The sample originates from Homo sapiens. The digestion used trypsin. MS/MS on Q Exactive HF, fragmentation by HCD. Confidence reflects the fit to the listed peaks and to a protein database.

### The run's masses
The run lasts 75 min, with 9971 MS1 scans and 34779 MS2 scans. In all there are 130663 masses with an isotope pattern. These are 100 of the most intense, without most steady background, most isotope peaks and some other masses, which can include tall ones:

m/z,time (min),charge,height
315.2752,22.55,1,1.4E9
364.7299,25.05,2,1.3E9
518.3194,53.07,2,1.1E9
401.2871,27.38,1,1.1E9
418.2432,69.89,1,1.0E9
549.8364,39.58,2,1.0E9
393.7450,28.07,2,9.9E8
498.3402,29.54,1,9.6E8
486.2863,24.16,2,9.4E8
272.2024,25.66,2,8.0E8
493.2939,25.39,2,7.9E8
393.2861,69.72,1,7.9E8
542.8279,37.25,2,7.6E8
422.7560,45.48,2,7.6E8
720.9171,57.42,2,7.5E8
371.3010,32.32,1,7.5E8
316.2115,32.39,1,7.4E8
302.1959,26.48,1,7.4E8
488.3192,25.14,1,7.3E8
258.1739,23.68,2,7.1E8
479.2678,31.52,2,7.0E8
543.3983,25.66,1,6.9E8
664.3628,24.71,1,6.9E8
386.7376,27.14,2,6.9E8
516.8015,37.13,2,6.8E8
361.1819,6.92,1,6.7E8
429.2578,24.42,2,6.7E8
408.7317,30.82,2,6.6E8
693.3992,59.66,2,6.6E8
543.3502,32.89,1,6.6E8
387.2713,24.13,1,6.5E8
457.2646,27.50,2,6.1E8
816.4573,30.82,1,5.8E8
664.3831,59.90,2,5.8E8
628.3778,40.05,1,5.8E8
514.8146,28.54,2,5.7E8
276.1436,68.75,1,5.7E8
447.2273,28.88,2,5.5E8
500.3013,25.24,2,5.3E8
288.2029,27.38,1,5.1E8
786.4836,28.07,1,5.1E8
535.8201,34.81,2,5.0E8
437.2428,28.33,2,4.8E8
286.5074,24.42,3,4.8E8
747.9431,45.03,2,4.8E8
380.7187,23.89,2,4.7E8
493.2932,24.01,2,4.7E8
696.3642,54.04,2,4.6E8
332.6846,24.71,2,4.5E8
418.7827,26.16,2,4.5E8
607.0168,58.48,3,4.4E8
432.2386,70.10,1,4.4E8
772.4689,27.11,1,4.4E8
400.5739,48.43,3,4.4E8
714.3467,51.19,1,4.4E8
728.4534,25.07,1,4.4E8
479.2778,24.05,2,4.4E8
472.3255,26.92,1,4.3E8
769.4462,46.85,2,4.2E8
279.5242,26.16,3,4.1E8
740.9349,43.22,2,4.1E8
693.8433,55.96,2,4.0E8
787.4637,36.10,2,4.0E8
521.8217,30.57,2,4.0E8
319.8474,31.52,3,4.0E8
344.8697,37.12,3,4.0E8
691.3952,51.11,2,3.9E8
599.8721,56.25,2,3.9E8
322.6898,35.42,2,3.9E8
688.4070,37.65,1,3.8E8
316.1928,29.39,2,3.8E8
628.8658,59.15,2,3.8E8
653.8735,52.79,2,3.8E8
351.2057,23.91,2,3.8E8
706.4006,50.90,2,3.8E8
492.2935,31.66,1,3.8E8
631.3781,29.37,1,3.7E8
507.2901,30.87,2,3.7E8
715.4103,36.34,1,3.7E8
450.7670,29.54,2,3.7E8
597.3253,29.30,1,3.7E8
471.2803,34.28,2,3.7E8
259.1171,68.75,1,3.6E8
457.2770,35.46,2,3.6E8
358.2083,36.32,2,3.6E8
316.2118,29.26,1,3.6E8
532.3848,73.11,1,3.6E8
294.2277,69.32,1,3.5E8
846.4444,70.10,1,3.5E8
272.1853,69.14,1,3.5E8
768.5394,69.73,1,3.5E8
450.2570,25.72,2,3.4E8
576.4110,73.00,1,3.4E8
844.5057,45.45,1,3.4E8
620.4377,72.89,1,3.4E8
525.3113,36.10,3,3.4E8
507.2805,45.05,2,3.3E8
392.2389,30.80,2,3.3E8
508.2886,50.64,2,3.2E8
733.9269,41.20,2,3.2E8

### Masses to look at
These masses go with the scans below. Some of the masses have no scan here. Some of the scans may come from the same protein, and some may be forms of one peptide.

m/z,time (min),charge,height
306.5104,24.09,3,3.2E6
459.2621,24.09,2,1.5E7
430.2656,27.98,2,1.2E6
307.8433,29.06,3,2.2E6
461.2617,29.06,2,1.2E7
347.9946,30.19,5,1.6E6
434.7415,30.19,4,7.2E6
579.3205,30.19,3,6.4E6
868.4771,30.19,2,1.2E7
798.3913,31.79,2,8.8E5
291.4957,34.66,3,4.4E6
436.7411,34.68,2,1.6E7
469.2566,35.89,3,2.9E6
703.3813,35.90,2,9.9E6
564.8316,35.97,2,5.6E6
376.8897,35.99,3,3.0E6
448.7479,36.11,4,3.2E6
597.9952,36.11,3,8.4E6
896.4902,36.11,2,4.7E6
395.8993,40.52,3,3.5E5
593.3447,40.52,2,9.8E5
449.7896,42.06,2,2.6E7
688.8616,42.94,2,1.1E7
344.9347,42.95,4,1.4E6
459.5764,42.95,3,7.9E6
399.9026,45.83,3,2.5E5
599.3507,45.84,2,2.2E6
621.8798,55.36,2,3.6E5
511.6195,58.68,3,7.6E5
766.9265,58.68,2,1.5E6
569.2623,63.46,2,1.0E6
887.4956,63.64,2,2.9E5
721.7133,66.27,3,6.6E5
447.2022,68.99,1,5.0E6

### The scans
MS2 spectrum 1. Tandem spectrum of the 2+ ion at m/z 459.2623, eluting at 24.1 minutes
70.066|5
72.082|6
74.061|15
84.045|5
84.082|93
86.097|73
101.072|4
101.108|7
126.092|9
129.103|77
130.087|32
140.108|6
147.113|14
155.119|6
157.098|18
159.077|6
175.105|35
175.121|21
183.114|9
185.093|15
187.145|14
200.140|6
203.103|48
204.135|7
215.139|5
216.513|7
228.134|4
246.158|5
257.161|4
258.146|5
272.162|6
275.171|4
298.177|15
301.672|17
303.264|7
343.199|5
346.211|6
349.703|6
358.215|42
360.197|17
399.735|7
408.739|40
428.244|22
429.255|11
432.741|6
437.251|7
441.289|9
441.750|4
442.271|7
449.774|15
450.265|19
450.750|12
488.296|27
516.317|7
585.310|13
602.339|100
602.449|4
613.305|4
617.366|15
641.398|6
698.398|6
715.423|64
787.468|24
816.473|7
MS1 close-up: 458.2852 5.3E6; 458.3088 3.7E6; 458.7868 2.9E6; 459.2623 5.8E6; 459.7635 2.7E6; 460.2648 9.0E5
Fragment matches: 74.061 [a1], 84.082 [imm(K-NH3)], 86.097 [imm(L/I)], 101.108 [imm(K)], 175.105 [a2], 175.121 [y1], 185.093 [b2-H2O], 187.145 [int TI-CO], 200.140 [int IN-CO], 203.103 [b2], 215.139 [int TI], 228.134 [int IN], 246.158 [y2], 298.177 [b3-H2O], 301.672 [y5++], 349.703 [y6-NH3++], 358.215 [y6++], 360.197 [y3], 399.735 [y7-H2O++], 408.739 [y7++], 450.750 [precursor-NH3++], 488.296 [y4], 585.310 [y5-NH3], 602.339 [y5], 698.398 [y6-NH3], 715.423 [y6], 816.473 [y7]
Assignment: TTINKNAR
Confidence: 99%
Source protein: Large ribosomal subunit protein eL28 (RPL28, P46779)

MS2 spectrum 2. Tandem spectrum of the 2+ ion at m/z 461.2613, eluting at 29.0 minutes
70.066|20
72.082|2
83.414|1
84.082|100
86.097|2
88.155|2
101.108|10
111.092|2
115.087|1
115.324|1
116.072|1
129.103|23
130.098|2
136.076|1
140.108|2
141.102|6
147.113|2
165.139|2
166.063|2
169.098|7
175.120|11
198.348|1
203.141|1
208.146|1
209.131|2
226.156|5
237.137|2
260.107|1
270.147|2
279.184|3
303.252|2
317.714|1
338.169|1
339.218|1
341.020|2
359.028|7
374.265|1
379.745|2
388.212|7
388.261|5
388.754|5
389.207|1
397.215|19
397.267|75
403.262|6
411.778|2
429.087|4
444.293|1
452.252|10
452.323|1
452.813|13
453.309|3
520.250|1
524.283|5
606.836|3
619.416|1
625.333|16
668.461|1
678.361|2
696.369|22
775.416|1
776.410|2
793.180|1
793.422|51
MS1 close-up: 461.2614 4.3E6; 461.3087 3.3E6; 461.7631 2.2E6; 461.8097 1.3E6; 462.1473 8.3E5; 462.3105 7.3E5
Fragment matches: 70.066 [imm(P)], 72.082 [imm(V)], 84.082 [imm(K-NH3)], 101.108 [a1], 136.076 [imm(Y)], 175.120 [y1], 208.146 [b2-H2O], 209.131 [b2-NH3], 226.156 [b2], 270.147 [int PAT], 279.184 [b3-H2O], 388.212 [y7-H2O++], 397.215 [y7++], 452.252 [precursor-H2O++], 524.283 [y4], 625.333 [y5], 678.361 [y6-H2O], 696.369 [y6], 775.416 [y7-H2O], 793.422 [y7]
Assignment: KPATSYVR
Confidence: 98%
Source protein: Large ribosomal subunit protein eL28 (RPL28, P46779)

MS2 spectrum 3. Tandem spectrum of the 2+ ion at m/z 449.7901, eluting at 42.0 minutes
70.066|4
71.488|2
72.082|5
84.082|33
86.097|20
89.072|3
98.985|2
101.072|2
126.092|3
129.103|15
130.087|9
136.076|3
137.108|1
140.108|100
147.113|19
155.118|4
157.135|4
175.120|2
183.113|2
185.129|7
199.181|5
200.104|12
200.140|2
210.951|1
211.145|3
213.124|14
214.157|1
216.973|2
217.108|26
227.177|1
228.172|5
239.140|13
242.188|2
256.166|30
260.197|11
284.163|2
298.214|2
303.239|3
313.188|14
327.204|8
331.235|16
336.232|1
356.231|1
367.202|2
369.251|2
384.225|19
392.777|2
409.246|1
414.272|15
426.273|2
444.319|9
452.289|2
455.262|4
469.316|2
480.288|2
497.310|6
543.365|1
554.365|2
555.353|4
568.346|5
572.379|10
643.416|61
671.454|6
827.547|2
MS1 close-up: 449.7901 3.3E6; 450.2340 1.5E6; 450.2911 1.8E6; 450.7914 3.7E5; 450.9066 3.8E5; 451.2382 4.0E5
Fragment matches: 84.082 [imm(K-NH3)], 86.097 [imm(L/I)], 101.072 [imm(Q)], 129.103 [y1-H2O], 130.087 [y1-NH3], 147.113 [y1], 157.135 [int IA-CO], 185.129 [int IA], 200.104 [int AQ], 228.172 [a2], 239.140 [b2-NH3], 242.188 [y2-H2O], 256.166 [b2], 260.197 [y2], 298.214 [int IAL], 313.188 [int AQI], 327.204 [b3], 331.235 [y3], 384.225 [int K[Propionyl]AQ], 414.272 [y7++], 426.273 [int QIAL], 444.319 [y4], 455.262 [b4], 497.310 [int K[Propionyl]AQI], 555.353 [y5-NH3], 568.346 [b5], 572.379 [y5], 643.416 [y6]
Assignment: AK[Propionyl]AQIALK
Confidence: 90%
Source protein: Malate dehydrogenase, cytoplasmic (MDH1, P40925)

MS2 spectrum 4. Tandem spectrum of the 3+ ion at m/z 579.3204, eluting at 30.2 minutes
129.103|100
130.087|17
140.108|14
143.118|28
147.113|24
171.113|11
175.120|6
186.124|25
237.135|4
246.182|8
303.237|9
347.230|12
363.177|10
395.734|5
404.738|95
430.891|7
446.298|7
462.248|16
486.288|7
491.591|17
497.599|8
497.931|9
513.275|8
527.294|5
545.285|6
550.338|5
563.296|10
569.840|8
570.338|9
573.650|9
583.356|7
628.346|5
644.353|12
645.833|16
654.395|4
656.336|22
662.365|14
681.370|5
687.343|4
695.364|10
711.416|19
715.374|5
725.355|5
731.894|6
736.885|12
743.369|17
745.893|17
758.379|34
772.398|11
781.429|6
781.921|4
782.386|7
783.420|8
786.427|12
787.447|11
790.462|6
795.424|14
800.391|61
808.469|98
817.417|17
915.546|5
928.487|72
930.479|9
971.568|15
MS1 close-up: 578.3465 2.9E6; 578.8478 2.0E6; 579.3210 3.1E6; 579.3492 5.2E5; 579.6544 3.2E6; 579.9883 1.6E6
Fragment matches: 129.103 [y1-H2O], 130.087 [y1-NH3], 143.118 [a2], 147.113 [y1], 171.113 [b2], 186.124 [int GK], 237.135 [int HV], 246.182 [y2], 347.230 [y3], 363.177 [int PGAH], 395.734 [y8-H2O++], 404.738 [y8++], 446.298 [y4], 462.248 [int PGAHV], 513.275 [b10++], 527.294 [b5], 563.296 [int PGAHVT], 573.650 [precursor-NH3+++], 583.356 [y5], 628.346 [a6], 645.833 [b13++], 654.395 [y6], 656.336 [b6], 695.364 [b14++], 711.416 [y7], 715.374 [a7], 725.355 [b7-H2O], 736.885 [b15-H2O++], 743.369 [b7], 745.893 [b15++], 772.398 [a8], 782.386 [b8-H2O], 783.420 [y15++], 786.427 [b16-H2O++], 790.462 [y8-H2O], 795.424 [b16++], 800.391 [b8], 808.469 [y8], 928.487 [b9]
Assignment: AVAREESGKPGAHVTVK
Confidence: 99%
Source protein: Heterogeneous nuclear ribonucleoproteins A2/B1 (HNRNPA2B1, P22626)

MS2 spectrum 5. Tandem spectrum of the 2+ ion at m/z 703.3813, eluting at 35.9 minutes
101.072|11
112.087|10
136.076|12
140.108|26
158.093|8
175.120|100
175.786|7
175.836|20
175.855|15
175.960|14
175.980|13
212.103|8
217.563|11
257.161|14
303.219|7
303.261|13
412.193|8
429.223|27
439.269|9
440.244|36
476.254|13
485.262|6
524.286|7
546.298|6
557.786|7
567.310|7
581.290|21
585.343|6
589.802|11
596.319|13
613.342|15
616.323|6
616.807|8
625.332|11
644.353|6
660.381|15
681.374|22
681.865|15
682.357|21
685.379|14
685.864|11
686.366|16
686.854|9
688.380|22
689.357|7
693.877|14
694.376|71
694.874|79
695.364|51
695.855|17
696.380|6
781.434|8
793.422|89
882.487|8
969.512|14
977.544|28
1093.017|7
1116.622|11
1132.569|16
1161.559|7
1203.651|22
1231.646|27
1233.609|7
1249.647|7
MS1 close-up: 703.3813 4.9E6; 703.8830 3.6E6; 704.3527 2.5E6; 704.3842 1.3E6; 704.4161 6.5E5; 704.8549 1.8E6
Relative to scan 2, the neutral mass is about 484.24 Da heavier. Shared peaks include scan 2's y1, y4, y5 and y7.
Fragment matches: 101.072 [imm(Q)], 112.087 [imm(R-NH3)], 136.076 [imm(Y)], 158.093 [y1-NH3], 175.120 [y1], 257.161 [y2-NH3], 412.193 [b4-NH3], 429.223 [b4], 476.254 [b9-H2O++], 485.262 [b9++], 524.286 [y4], 557.786 [b10-H2O++], 596.319 [b5-NH3], 613.342 [b5], 616.323 [b11++], 625.332 [y5], 694.376 [precursor-H2O++], 694.874 [precursor-NH3++], 781.434 [b7], 793.422 [y7], 882.487 [b8], 969.512 [b9], 977.544 [y8], 1116.622 [y9-NH3], 1132.569 [b10], 1203.651 [a11], 1231.646 [b11]
Assignment: SGQRK[Propionyl]PATSYVR
Confidence: 90%
Source protein: Large ribosomal subunit protein eL28 (RPL28, P46779)

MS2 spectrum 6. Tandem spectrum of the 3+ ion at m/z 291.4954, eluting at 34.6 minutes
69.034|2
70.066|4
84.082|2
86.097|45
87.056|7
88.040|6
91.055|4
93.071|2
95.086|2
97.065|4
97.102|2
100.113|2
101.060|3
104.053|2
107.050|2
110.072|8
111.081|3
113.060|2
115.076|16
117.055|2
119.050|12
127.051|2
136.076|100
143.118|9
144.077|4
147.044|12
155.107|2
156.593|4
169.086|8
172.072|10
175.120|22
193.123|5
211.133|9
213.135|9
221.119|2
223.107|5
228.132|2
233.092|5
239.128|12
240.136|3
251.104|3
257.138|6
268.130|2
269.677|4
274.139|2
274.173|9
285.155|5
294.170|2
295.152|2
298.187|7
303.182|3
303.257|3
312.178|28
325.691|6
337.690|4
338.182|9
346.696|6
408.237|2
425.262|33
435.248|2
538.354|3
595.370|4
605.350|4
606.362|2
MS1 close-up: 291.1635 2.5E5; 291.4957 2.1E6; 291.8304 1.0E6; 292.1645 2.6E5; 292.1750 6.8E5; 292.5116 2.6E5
Fragment matches: 86.097 [imm(L/I)], 87.056 [imm(N)], 110.072 [imm(H)], 136.076 [imm(Y)], 144.077 [int NG-CO], 156.593 [y2++], 172.072 [int NG], 175.120 [y1], 213.135 [y3++], 269.677 [y4++], 285.155 [int NGL], 294.170 [y2-H2O], 295.152 [y2-NH3], 298.187 [y5++], 312.178 [y2], 346.696 [y6-NH3++], 408.237 [y3-NH3], 425.262 [y3], 595.370 [y5]
Assignment: YNGLIHR
Confidence: 99%
Source protein: Large ribosomal subunit protein eL28 (RPL28, P46779)

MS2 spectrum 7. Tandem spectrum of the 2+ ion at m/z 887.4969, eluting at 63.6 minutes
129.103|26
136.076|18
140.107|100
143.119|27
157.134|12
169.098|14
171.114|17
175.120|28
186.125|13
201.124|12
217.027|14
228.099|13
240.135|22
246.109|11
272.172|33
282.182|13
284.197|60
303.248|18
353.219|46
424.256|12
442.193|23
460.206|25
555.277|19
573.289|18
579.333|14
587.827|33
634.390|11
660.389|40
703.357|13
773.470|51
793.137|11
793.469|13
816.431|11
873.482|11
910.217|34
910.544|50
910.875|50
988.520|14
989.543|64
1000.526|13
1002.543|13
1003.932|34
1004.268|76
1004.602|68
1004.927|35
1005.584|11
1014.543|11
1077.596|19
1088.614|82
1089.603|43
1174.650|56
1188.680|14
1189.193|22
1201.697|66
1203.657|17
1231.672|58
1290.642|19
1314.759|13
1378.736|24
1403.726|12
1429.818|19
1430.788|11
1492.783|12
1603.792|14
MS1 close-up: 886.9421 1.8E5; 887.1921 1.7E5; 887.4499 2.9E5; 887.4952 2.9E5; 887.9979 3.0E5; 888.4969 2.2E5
Fragment matches: 175.120 [y1], 228.099 [b3-H2O], 246.109 [b3], 442.193 [b5-H2O], 460.206 [b5], 555.277 [b6-H2O], 573.289 [b6], 660.389 [y5], 773.470 [y6], 989.543 [y8], 1088.614 [y9], 1201.697 [y10], 1429.818 [y12]
Assignment: TGSVDIIVTDLPFGK[Propionyl]R
Confidence: 90%
Source protein: tRNA (guanine(6)-N(2))-methyltransferase THUMP3 (THUMPD3, Q9BV44)

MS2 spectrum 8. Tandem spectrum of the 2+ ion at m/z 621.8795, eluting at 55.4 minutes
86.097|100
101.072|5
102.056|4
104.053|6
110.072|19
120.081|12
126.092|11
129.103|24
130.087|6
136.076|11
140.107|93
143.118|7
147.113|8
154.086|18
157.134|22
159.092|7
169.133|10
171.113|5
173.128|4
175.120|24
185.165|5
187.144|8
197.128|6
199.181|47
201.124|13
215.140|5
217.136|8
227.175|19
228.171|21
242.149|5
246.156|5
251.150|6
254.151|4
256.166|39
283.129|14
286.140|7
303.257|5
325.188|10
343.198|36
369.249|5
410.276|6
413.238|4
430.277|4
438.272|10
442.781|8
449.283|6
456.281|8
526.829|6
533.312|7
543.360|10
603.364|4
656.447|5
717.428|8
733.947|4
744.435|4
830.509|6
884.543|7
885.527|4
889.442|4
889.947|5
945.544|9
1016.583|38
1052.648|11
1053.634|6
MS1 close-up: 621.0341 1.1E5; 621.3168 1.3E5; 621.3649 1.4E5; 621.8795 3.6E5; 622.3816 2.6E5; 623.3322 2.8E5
Fragment matches: 86.097 [imm(L/I)], 104.053 [imm(M)], 129.103 [y1-H2O], 130.087 [y1-NH3], 147.113 [y1], 199.181 [a2], 201.124 [y2-NH3], 227.175 [b2], 413.238 [b4], 533.312 [y4], 717.428 [y5], 830.509 [y6], 945.544 [y7], 1016.583 [y8]
Assignment: IIADIK[Propionyl]K[Propionyl]MAK
Confidence: 90%
Source protein: Charged multivesicular body protein 2a (CHMP2A, O43633)

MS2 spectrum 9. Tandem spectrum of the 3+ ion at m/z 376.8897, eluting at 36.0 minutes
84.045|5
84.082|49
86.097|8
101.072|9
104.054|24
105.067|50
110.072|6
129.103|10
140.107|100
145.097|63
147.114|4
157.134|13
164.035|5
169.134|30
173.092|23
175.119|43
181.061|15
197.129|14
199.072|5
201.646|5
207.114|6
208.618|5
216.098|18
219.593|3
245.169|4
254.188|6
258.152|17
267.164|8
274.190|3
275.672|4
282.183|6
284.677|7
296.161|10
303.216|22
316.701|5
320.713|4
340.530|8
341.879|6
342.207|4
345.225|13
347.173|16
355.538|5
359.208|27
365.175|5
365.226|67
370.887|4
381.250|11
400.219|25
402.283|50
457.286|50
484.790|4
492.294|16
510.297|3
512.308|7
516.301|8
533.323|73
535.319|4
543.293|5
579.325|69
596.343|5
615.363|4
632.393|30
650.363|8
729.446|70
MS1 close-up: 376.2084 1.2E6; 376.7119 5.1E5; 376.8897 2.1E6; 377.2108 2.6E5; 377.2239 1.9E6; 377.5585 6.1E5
Fragment matches: 84.045 [imm(Q-NH3)], 84.082 [imm(K-NH3)], 101.072 [imm(Q)], 104.054 [imm(M)], 169.134 [int PV-CO], 175.119 [y1], 197.129 [int PV], 199.072 [b2-NH3], 201.646 [y3++], 216.098 [b2], 254.188 [int K[Propionyl]P-CO], 267.164 [y4++], 282.183 [int K[Propionyl]P], 303.216 [y2], 316.701 [y5++], 365.226 [y6++], 370.887 [precursor-H2O+++], 381.250 [int K[Propionyl]PV], 400.219 [b3], 402.283 [y3], 457.286 [y7++], 516.301 [y4-NH3], 533.323 [y4], 596.343 [b5], 615.363 [y5-NH3], 632.393 [y5], 729.446 [y6]
Assignment: SQK[Propionyl]PVMVKR
Confidence: 90%
Source protein: Large ribosomal subunit protein eL28 (RPL28, P46779)

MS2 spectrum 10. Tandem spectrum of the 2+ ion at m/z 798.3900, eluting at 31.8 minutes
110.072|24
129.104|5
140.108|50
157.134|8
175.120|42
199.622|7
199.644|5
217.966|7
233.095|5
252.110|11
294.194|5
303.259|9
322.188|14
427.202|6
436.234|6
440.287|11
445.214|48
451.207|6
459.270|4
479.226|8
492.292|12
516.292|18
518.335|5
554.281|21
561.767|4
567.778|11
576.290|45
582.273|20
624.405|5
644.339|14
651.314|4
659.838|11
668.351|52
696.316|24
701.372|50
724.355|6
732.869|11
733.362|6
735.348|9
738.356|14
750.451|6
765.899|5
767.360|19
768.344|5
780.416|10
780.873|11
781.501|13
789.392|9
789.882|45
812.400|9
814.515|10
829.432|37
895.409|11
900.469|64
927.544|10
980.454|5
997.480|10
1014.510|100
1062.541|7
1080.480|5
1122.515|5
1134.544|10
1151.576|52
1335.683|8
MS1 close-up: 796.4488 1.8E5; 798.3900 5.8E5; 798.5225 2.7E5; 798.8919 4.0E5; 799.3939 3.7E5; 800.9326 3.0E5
Fragment matches: 110.072 [imm(H)], 175.120 [y1], 233.095 [a2], 252.110 [int HN], 294.194 [int K[Propionyl]H-CO], 322.188 [int K[Propionyl]H], 427.202 [b3-H2O], 436.234 [int K[Propionyl]HN], 445.214 [b3], 451.207 [int HNAQ], 459.270 [y4], 516.292 [y5], 554.281 [a4], 567.778 [y11-NH3++], 576.290 [y11++], 582.273 [b4], 659.838 [y12-NH3++], 668.351 [y12++], 696.316 [b5], 701.372 [y7], 724.355 [y13-NH3++], 732.869 [y13++], 767.360 [b6], 789.392 [precursor-H2O++], 789.882 [precursor-NH3++], 812.400 [y8-NH3], 829.432 [y8], 895.409 [b7], 900.469 [y9], 997.480 [y10-NH3], 1014.510 [y10], 1134.544 [y11-NH3], 1151.576 [y11], 1335.683 [y12]
Assignment: MEK[Propionyl]HNAQGQGNGLR
Confidence: 90%
Source protein: Protein phosphatase 1A (PPM1A, P35813)

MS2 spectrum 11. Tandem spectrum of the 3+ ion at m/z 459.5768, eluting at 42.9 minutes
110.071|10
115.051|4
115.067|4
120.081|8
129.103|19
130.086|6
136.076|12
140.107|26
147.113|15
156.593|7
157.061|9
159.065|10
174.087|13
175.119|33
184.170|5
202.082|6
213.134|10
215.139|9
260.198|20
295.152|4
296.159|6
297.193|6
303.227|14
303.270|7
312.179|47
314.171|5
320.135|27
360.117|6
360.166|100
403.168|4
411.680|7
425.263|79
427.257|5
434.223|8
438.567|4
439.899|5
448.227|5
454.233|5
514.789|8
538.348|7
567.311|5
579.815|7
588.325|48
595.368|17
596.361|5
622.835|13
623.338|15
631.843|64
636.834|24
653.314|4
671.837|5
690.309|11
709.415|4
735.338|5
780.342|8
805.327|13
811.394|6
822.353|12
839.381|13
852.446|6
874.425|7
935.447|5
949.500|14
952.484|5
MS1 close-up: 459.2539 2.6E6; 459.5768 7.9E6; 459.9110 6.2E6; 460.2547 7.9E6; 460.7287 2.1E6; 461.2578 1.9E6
Against scan 6, the neutral mass is about 504.24 Da heavier. The peaks in common include that scan's y1, y2, y2++, y3, y3++ and y5.
Fragment matches: 110.071 [imm(H)], 120.081 [imm(F)], 136.076 [imm(Y)], 156.593 [y2++], 174.087 [a2], 175.119 [y1], 202.082 [b2], 213.134 [y3++], 295.152 [y2-NH3], 312.179 [y2], 411.680 [b7-NH3++], 425.263 [y3], 514.789 [y8++], 538.348 [y4], 579.815 [y9-NH3++], 588.325 [y9++], 595.368 [y5], 622.835 [y10-H2O++], 623.338 [y10-NH3++], 631.843 [y10++], 709.415 [y6], 822.353 [b7-NH3], 839.381 [b7], 935.447 [b8-NH3]
Assignment: NSFRYNGLIHR
Confidence: 99%
Source protein: Large ribosomal subunit protein eL28 (RPL28, P46779)

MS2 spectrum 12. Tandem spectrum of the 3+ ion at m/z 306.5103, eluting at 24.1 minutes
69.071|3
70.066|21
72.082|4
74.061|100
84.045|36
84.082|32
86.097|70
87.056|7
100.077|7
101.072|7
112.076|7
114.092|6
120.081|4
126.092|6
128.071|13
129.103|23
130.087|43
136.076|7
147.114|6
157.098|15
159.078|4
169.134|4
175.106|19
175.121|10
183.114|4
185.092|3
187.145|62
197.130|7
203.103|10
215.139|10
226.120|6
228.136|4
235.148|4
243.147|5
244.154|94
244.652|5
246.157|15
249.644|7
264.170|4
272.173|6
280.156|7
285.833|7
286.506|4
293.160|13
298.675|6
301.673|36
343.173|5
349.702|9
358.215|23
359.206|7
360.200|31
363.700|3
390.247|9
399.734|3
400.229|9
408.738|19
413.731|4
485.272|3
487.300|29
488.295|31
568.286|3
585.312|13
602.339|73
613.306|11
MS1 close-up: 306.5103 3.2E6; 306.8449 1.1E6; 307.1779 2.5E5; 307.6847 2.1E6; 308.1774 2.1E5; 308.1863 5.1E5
Same neutral mass as scan 1, at another charge and at about the same time. Shared peaks include scan 1's y1, y2, y3, y4, y5, y5++, y6++ and y7++.
Fragment matches: 74.061 [a1], 84.082 [imm(K-NH3)], 86.097 [imm(L/I)], 87.056 [imm(N)], 175.106 [a2], 175.121 [y1], 185.092 [b2-H2O], 187.145 [int TI-CO], 197.130 [int TI-H2O], 203.103 [b2], 215.139 [int TI], 228.136 [int IN], 243.147 [int NK], 244.652 [y4++], 246.157 [y2], 293.160 [y5-NH3++], 301.673 [y5++], 343.173 [y3-NH3], 349.702 [y6-NH3++], 358.215 [y6++], 360.200 [y3], 399.734 [y7-H2O++], 400.229 [y7-NH3++], 408.738 [y7++], 488.295 [y4], 585.312 [y5-NH3], 602.339 [y5]
Assignment: TTINKNAR
Confidence: 99%
Source protein: Large ribosomal subunit protein eL28 (RPL28, P46779)

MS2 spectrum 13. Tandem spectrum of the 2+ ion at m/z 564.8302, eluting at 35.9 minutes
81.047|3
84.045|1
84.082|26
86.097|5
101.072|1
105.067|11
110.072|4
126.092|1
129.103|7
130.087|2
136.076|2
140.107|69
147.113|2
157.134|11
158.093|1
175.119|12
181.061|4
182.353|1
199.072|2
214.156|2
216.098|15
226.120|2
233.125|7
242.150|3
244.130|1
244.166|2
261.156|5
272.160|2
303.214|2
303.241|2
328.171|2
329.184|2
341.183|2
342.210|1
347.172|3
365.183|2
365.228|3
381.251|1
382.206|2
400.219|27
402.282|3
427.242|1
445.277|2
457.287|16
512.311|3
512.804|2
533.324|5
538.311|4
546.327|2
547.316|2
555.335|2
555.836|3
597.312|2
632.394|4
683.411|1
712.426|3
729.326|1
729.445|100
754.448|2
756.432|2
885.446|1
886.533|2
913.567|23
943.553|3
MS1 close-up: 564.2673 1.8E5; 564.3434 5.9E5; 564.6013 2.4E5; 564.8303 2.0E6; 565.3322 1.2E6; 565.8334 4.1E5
Same neutral mass as scan 9, at another charge and at about the same time. Shared peaks include that scan's y1, y2, y3, y4, y5, y6, y6++ and y7++.
Fragment matches: 84.045 [imm(Q-NH3)], 84.082 [imm(K-NH3)], 101.072 [imm(Q)], 158.093 [y1-NH3], 175.119 [y1], 199.072 [b2-NH3], 216.098 [b2], 303.214 [y2], 328.171 [int PVM], 365.228 [y6++], 381.251 [int K[Propionyl]PV], 382.206 [b3-H2O], 400.219 [b3], 402.282 [y3], 457.287 [y7++], 512.804 [y8-NH3++], 533.324 [y4], 555.335 [int PVMVK], 632.394 [y5], 729.445 [y6], 913.567 [y7]
Assignment: SQK[Propionyl]PVMVKR
Confidence: 90%
Source protein: Large ribosomal subunit protein eL28 (RPL28, P46779)

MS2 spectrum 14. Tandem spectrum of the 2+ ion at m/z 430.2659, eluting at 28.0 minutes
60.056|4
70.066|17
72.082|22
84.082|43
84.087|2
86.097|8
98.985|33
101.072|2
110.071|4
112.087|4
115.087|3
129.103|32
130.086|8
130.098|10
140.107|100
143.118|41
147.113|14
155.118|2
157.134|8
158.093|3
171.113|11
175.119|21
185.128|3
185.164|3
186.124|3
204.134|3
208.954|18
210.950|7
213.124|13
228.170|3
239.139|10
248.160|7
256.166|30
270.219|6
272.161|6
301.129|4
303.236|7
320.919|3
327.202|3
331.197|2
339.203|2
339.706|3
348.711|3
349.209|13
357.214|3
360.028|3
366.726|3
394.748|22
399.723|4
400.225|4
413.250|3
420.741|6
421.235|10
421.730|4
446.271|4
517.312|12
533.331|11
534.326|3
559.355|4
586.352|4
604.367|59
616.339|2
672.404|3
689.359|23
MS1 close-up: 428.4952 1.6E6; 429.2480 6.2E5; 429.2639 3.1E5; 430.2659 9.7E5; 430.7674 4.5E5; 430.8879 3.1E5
Fragment matches: 84.082 [imm(K-NH3)], 129.103 [y1-H2O], 130.086 [y1-NH3], 147.113 [y1], 228.170 [a2], 239.139 [b2-NH3], 248.160 [y2], 256.166 [b2], 327.202 [b3], 331.197 [y3-H2O], 349.209 [y3], 357.214 [b6++], 394.748 [y6++], 533.331 [y4], 586.352 [y5-H2O], 604.367 [y5]
Assignment: AK[Propionyl]AK[Propionyl]TTK
Confidence: 90%
Source protein: Myosin regulatory light polypeptide 9 (MYL9, P24844)

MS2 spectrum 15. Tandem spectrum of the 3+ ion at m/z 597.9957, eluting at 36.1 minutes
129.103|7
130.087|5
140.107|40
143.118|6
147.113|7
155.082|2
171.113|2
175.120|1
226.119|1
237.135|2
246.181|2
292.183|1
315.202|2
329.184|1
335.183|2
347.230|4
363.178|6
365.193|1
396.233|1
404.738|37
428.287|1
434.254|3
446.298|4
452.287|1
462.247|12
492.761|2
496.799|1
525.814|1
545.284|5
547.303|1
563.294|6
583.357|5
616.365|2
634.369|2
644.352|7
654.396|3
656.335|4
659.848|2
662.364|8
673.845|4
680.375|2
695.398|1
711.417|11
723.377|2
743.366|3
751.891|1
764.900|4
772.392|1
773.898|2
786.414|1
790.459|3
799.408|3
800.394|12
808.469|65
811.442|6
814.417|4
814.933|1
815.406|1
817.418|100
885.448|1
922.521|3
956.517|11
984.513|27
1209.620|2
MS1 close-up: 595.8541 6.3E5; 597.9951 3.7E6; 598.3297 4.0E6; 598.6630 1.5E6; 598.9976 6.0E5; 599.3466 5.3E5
Compared with scan 4, this peptide measures about 56.03 Da heavier. The peaks in common include that scan's y2, y3, y4, y5, y6, y7, y8 and y8++. Moved by the same mass, divided by the ion's charge: that scan's b9 to 984.513, b13++ to 673.845, b14++ to 723.377, b15++ to 773.898, y15++ to 811.442.
Fragment matches: 129.103 [y1-H2O], 130.087 [y1-NH3], 143.118 [a2], 147.113 [y1], 155.082 [int PG], 171.113 [b2], 226.119 [int PGA], 237.135 [int HV], 246.181 [y2], 292.183 [y5++], 329.184 [int SGK[Propionyl]], 347.230 [y3], 363.178 [int PGAH], 365.193 [int GAHV], 404.738 [y8++], 428.287 [y4-H2O], 446.298 [y4], 462.247 [int PGAHV], 492.761 [b9++], 496.799 [y9++], 563.294 [int PGAHVT], 583.357 [y5], 654.396 [y6], 656.335 [b6], 673.845 [b13++], 711.417 [y7], 723.377 [b14++], 743.366 [b7], 764.900 [b15-H2O++], 772.392 [a8], 773.898 [b15++], 790.459 [y8-H2O], 800.394 [b8], 808.469 [y8], 811.442 [y15++], 814.933 [b16-NH3++], 956.517 [a9], 984.513 [b9], 1209.620 [b12]
Assignment: AVAREESGK[Propionyl]PGAHVTVK
Confidence: 90%
Source protein: Heterogeneous nuclear ribonucleoproteins A2/B1 (HNRNPA2B1, P22626)

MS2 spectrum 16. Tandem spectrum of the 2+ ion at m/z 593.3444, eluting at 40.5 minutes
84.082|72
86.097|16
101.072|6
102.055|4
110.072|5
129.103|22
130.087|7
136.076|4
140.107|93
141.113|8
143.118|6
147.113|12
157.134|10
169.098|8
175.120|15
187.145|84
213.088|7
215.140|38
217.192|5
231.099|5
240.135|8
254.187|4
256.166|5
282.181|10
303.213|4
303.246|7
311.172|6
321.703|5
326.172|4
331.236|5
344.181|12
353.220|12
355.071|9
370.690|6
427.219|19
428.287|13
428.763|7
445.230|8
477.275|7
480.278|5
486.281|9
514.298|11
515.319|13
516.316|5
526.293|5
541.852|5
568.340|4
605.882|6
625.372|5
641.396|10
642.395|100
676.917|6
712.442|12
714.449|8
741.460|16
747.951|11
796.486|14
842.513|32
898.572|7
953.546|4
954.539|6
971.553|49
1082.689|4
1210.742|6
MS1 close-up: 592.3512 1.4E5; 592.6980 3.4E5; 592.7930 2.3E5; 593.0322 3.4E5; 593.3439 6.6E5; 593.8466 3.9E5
Fragment matches: 84.082 [imm(K-NH3)], 86.097 [imm(L/I)], 102.055 [imm(E)], 129.103 [y1-H2O], 130.087 [y1-NH3], 147.113 [y1], 187.145 [a2], 213.088 [int ET-H2O], 215.140 [b2], 231.099 [int ET], 303.213 [y2], 321.703 [y5++], 326.172 [b3-H2O], 344.181 [b3], 427.219 [b4-H2O], 445.230 [b4], 477.275 [y8-H2O++], 486.281 [y8++], 526.293 [b5-H2O], 625.372 [y5-NH3], 642.395 [y5], 741.460 [y6], 842.513 [y7], 953.546 [y8-H2O], 971.553 [y8]
Assignment: TLETVPLERK
Confidence: 99%
Source protein: Heterogeneous nuclear ribonucleoproteins A2/B1 (HNRNPA2B1, P22626)

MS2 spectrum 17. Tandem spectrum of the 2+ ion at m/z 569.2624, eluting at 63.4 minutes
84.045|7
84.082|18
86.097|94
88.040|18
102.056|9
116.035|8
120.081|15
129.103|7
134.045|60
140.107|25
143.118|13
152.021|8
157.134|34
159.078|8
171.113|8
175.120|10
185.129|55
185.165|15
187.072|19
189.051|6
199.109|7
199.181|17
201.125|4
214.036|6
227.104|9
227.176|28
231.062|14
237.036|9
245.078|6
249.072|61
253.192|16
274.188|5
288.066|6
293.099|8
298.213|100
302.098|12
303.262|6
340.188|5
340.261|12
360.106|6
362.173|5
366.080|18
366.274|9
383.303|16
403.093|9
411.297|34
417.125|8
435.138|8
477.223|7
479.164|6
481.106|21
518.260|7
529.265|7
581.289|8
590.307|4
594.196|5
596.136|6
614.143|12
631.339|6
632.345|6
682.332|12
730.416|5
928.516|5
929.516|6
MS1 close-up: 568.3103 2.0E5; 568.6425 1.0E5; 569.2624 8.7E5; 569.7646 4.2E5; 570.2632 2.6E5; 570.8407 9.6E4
Fragment matches: -
Assignment: no reliable match

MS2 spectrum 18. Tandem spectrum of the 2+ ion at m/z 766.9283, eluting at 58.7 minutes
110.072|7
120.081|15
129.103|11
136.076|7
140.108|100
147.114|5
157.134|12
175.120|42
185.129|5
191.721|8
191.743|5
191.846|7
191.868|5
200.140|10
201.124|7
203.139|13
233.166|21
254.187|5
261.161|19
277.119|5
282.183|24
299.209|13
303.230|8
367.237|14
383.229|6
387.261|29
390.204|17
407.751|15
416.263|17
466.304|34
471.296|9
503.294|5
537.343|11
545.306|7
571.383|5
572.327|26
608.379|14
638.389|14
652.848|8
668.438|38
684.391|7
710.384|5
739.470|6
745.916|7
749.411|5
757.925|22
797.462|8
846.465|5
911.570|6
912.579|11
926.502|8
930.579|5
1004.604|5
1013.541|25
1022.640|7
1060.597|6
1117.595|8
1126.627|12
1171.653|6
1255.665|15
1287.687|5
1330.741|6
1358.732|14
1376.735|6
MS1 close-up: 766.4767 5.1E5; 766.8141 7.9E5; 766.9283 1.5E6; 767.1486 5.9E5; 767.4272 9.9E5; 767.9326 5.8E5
Fragment matches: 120.081 [imm(F)], 175.120 [y1], 233.166 [a2], 261.161 [b2], 390.204 [b3], 407.751 [y7++], 416.263 [y4], 503.294 [b4], 545.306 [y5], 572.327 [y10++], 684.391 [y6-NH3], 710.384 [y12++], 757.925 [precursor-H2O++], 797.462 [y7-NH3], 926.502 [y8-NH3], 1013.541 [y9-NH3], 1117.595 [b9], 1126.627 [y10-NH3], 1255.665 [y11-NH3], 1287.687 [b11], 1330.741 [a12], 1358.732 [b12]
Assignment: LFELSELREGLAR
Confidence: 99%
Source protein: Homer protein homolog 3 (HOMER3, Q9NSC5)

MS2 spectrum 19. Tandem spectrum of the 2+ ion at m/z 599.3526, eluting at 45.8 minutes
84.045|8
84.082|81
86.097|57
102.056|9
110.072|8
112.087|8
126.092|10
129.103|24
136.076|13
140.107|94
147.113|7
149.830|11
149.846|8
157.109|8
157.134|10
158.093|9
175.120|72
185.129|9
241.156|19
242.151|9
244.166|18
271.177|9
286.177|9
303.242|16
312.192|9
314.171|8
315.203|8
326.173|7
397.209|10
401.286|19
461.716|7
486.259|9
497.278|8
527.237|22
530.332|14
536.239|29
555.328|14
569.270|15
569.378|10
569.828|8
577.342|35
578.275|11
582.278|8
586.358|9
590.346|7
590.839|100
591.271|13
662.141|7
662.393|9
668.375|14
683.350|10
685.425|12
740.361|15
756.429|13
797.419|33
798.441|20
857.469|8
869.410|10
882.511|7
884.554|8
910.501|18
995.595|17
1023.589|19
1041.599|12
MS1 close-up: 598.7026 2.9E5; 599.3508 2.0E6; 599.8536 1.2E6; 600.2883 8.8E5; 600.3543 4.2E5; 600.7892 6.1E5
Fragment matches: 84.045 [imm(E-H2O)], 86.097 [imm(L/I)], 102.056 [imm(E)], 112.087 [imm(R-NH3)], 157.109 [y1-H2O], 158.093 [y1-NH3], 175.120 [y1], 271.177 [y2-NH3], 401.286 [y3], 530.332 [y4], 590.346 [precursor-H2O++], 590.839 [precursor-NH3++], 668.375 [b5], 756.429 [y6], 797.419 [b6], 857.469 [y7], 882.511 [a7], 910.501 [b7], 995.595 [a8], 1023.589 [b8], 1041.599 [y8]
Assignment: RK[Propionyl]TPEELLR
Confidence: 90%
Source protein: Charged multivesicular body protein 2a (CHMP2A, O43633)

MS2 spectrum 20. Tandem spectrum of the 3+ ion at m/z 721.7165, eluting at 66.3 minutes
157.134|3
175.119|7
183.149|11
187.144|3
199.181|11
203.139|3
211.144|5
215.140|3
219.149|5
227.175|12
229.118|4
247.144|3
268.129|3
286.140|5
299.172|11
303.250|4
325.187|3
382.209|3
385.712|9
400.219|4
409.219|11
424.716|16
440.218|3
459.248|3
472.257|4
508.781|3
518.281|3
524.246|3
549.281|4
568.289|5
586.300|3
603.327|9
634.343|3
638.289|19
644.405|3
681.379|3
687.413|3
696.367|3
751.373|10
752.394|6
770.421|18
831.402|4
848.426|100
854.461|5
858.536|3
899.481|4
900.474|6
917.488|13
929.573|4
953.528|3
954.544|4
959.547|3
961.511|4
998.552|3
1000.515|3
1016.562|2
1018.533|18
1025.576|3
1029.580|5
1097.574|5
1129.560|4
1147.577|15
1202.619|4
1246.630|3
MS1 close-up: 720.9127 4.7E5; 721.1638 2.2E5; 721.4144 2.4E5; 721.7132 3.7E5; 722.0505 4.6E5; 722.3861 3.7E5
Fragment matches: 175.119 [y1], 183.149 [int LP-CO], 211.144 [int LP], 219.149 [int FV-CO], 229.118 [int VE], 247.144 [int FV], 268.129 [int VEG-H2O], 286.140 [int VEG], 299.172 [b2], 325.187 [int PIN], 382.209 [b3-H2O], 385.712 [b5++], 400.219 [b3], 409.219 [y3], 424.716 [y7++], 459.248 [b6++], 472.257 [y8-H2O++], 508.781 [b7++], 524.246 [y4], 568.289 [b4-H2O], 586.300 [b4], 638.289 [y5], 751.373 [y6], 770.421 [b5], 831.402 [y7-NH3], 848.426 [y7], 899.481 [b6-H2O], 917.488 [b6], 961.511 [y8], 998.552 [b7-H2O], 1000.515 [y9-H2O], 1016.562 [b7], 1018.533 [y9], 1129.560 [y10-H2O], 1147.577 [y10], 1202.619 [b9]
Assignment: NK[Propionyl]TWK[Propionyl]FVEGLPINDFSR
Confidence: 85%
Source protein: Malate dehydrogenase, cytoplasmic (MDH1, P40925)

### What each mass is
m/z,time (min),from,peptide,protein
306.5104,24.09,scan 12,TTINKNAR,RPL28
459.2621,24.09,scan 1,TTINKNAR,RPL28
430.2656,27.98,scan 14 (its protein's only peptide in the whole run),AK[Propionyl]AK[Propionyl]TTK,MYL9 (rests on one peptide)
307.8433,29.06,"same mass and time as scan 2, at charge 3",KPATSYVR,RPL28
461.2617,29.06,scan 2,KPATSYVR,RPL28
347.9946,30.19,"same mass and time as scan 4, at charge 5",AVAREESGKPGAHVTVK,HNRNPA2B1
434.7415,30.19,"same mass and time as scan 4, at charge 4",AVAREESGKPGAHVTVK,HNRNPA2B1
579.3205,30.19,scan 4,AVAREESGKPGAHVTVK,HNRNPA2B1
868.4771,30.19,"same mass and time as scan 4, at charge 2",AVAREESGKPGAHVTVK,HNRNPA2B1
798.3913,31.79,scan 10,MEK[Propionyl]HNAQGQGNGLR,PPM1A
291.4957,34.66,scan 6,YNGLIHR,RPL28
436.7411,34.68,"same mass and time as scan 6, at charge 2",YNGLIHR,RPL28
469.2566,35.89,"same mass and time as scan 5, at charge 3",SGQRK[Propionyl]PATSYVR,RPL28
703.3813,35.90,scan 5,SGQRK[Propionyl]PATSYVR,RPL28
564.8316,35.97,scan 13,SQK[Propionyl]PVMVKR,RPL28
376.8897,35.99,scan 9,SQK[Propionyl]PVMVKR,RPL28
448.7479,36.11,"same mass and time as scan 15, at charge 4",AVAREESGK[Propionyl]PGAHVTVK,HNRNPA2B1
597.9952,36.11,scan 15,AVAREESGK[Propionyl]PGAHVTVK,HNRNPA2B1
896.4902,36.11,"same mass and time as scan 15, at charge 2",AVAREESGK[Propionyl]PGAHVTVK,HNRNPA2B1
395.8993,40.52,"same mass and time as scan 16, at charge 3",TLETVPLERK,HNRNPA2B1
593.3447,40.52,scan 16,TLETVPLERK,HNRNPA2B1
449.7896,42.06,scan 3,AK[Propionyl]AQIALK,MDH1
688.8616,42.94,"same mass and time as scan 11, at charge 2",NSFRYNGLIHR,RPL28
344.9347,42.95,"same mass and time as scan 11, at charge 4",NSFRYNGLIHR,RPL28
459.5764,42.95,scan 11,NSFRYNGLIHR,RPL28
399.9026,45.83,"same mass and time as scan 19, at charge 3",RK[Propionyl]TPEELLR,CHMP2A
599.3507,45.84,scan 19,RK[Propionyl]TPEELLR,CHMP2A
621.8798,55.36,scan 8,IIADIK[Propionyl]K[Propionyl]MAK,CHMP2A
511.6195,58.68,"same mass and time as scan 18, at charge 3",LFELSELREGLAR,HOMER3
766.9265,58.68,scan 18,LFELSELREGLAR,HOMER3
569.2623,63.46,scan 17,no label,-
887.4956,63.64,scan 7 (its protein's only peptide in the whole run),TGSVDIIVTDLPFGK[Propionyl]R,THUMPD3 (rests on one peptide)
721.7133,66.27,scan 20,NK[Propionyl]TWK[Propionyl]FVEGLPINDFSR,MDH1
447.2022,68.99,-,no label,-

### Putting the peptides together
- Scans 1, 2, 5, 6, 9, 11, 12 and 13: 6 peptides of Large ribosomal subunit protein eL28 (RPL28, P46779). These scans cover residues 36-46, 68-87 and 120-128 of its 137 residues.
- Scans 3 and 20: 2 peptides of Malate dehydrogenase, cytoplasmic (MDH1, P40925). These scans cover residues 163-170 and 294-310 of its 334 residues.
- Scans 4, 15 and 16: 2 peptides of Heterogeneous nuclear ribonucleoproteins A2/B1 (HNRNPA2B1, P22626). These scans cover residues 4-13 and 96-112 of its 353 residues.
- Scans 8 and 19: 2 peptides of Charged multivesicular body protein 2a (CHMP2A, O43633). These scans cover residues 8-16 and 43-52 of its 222 residues.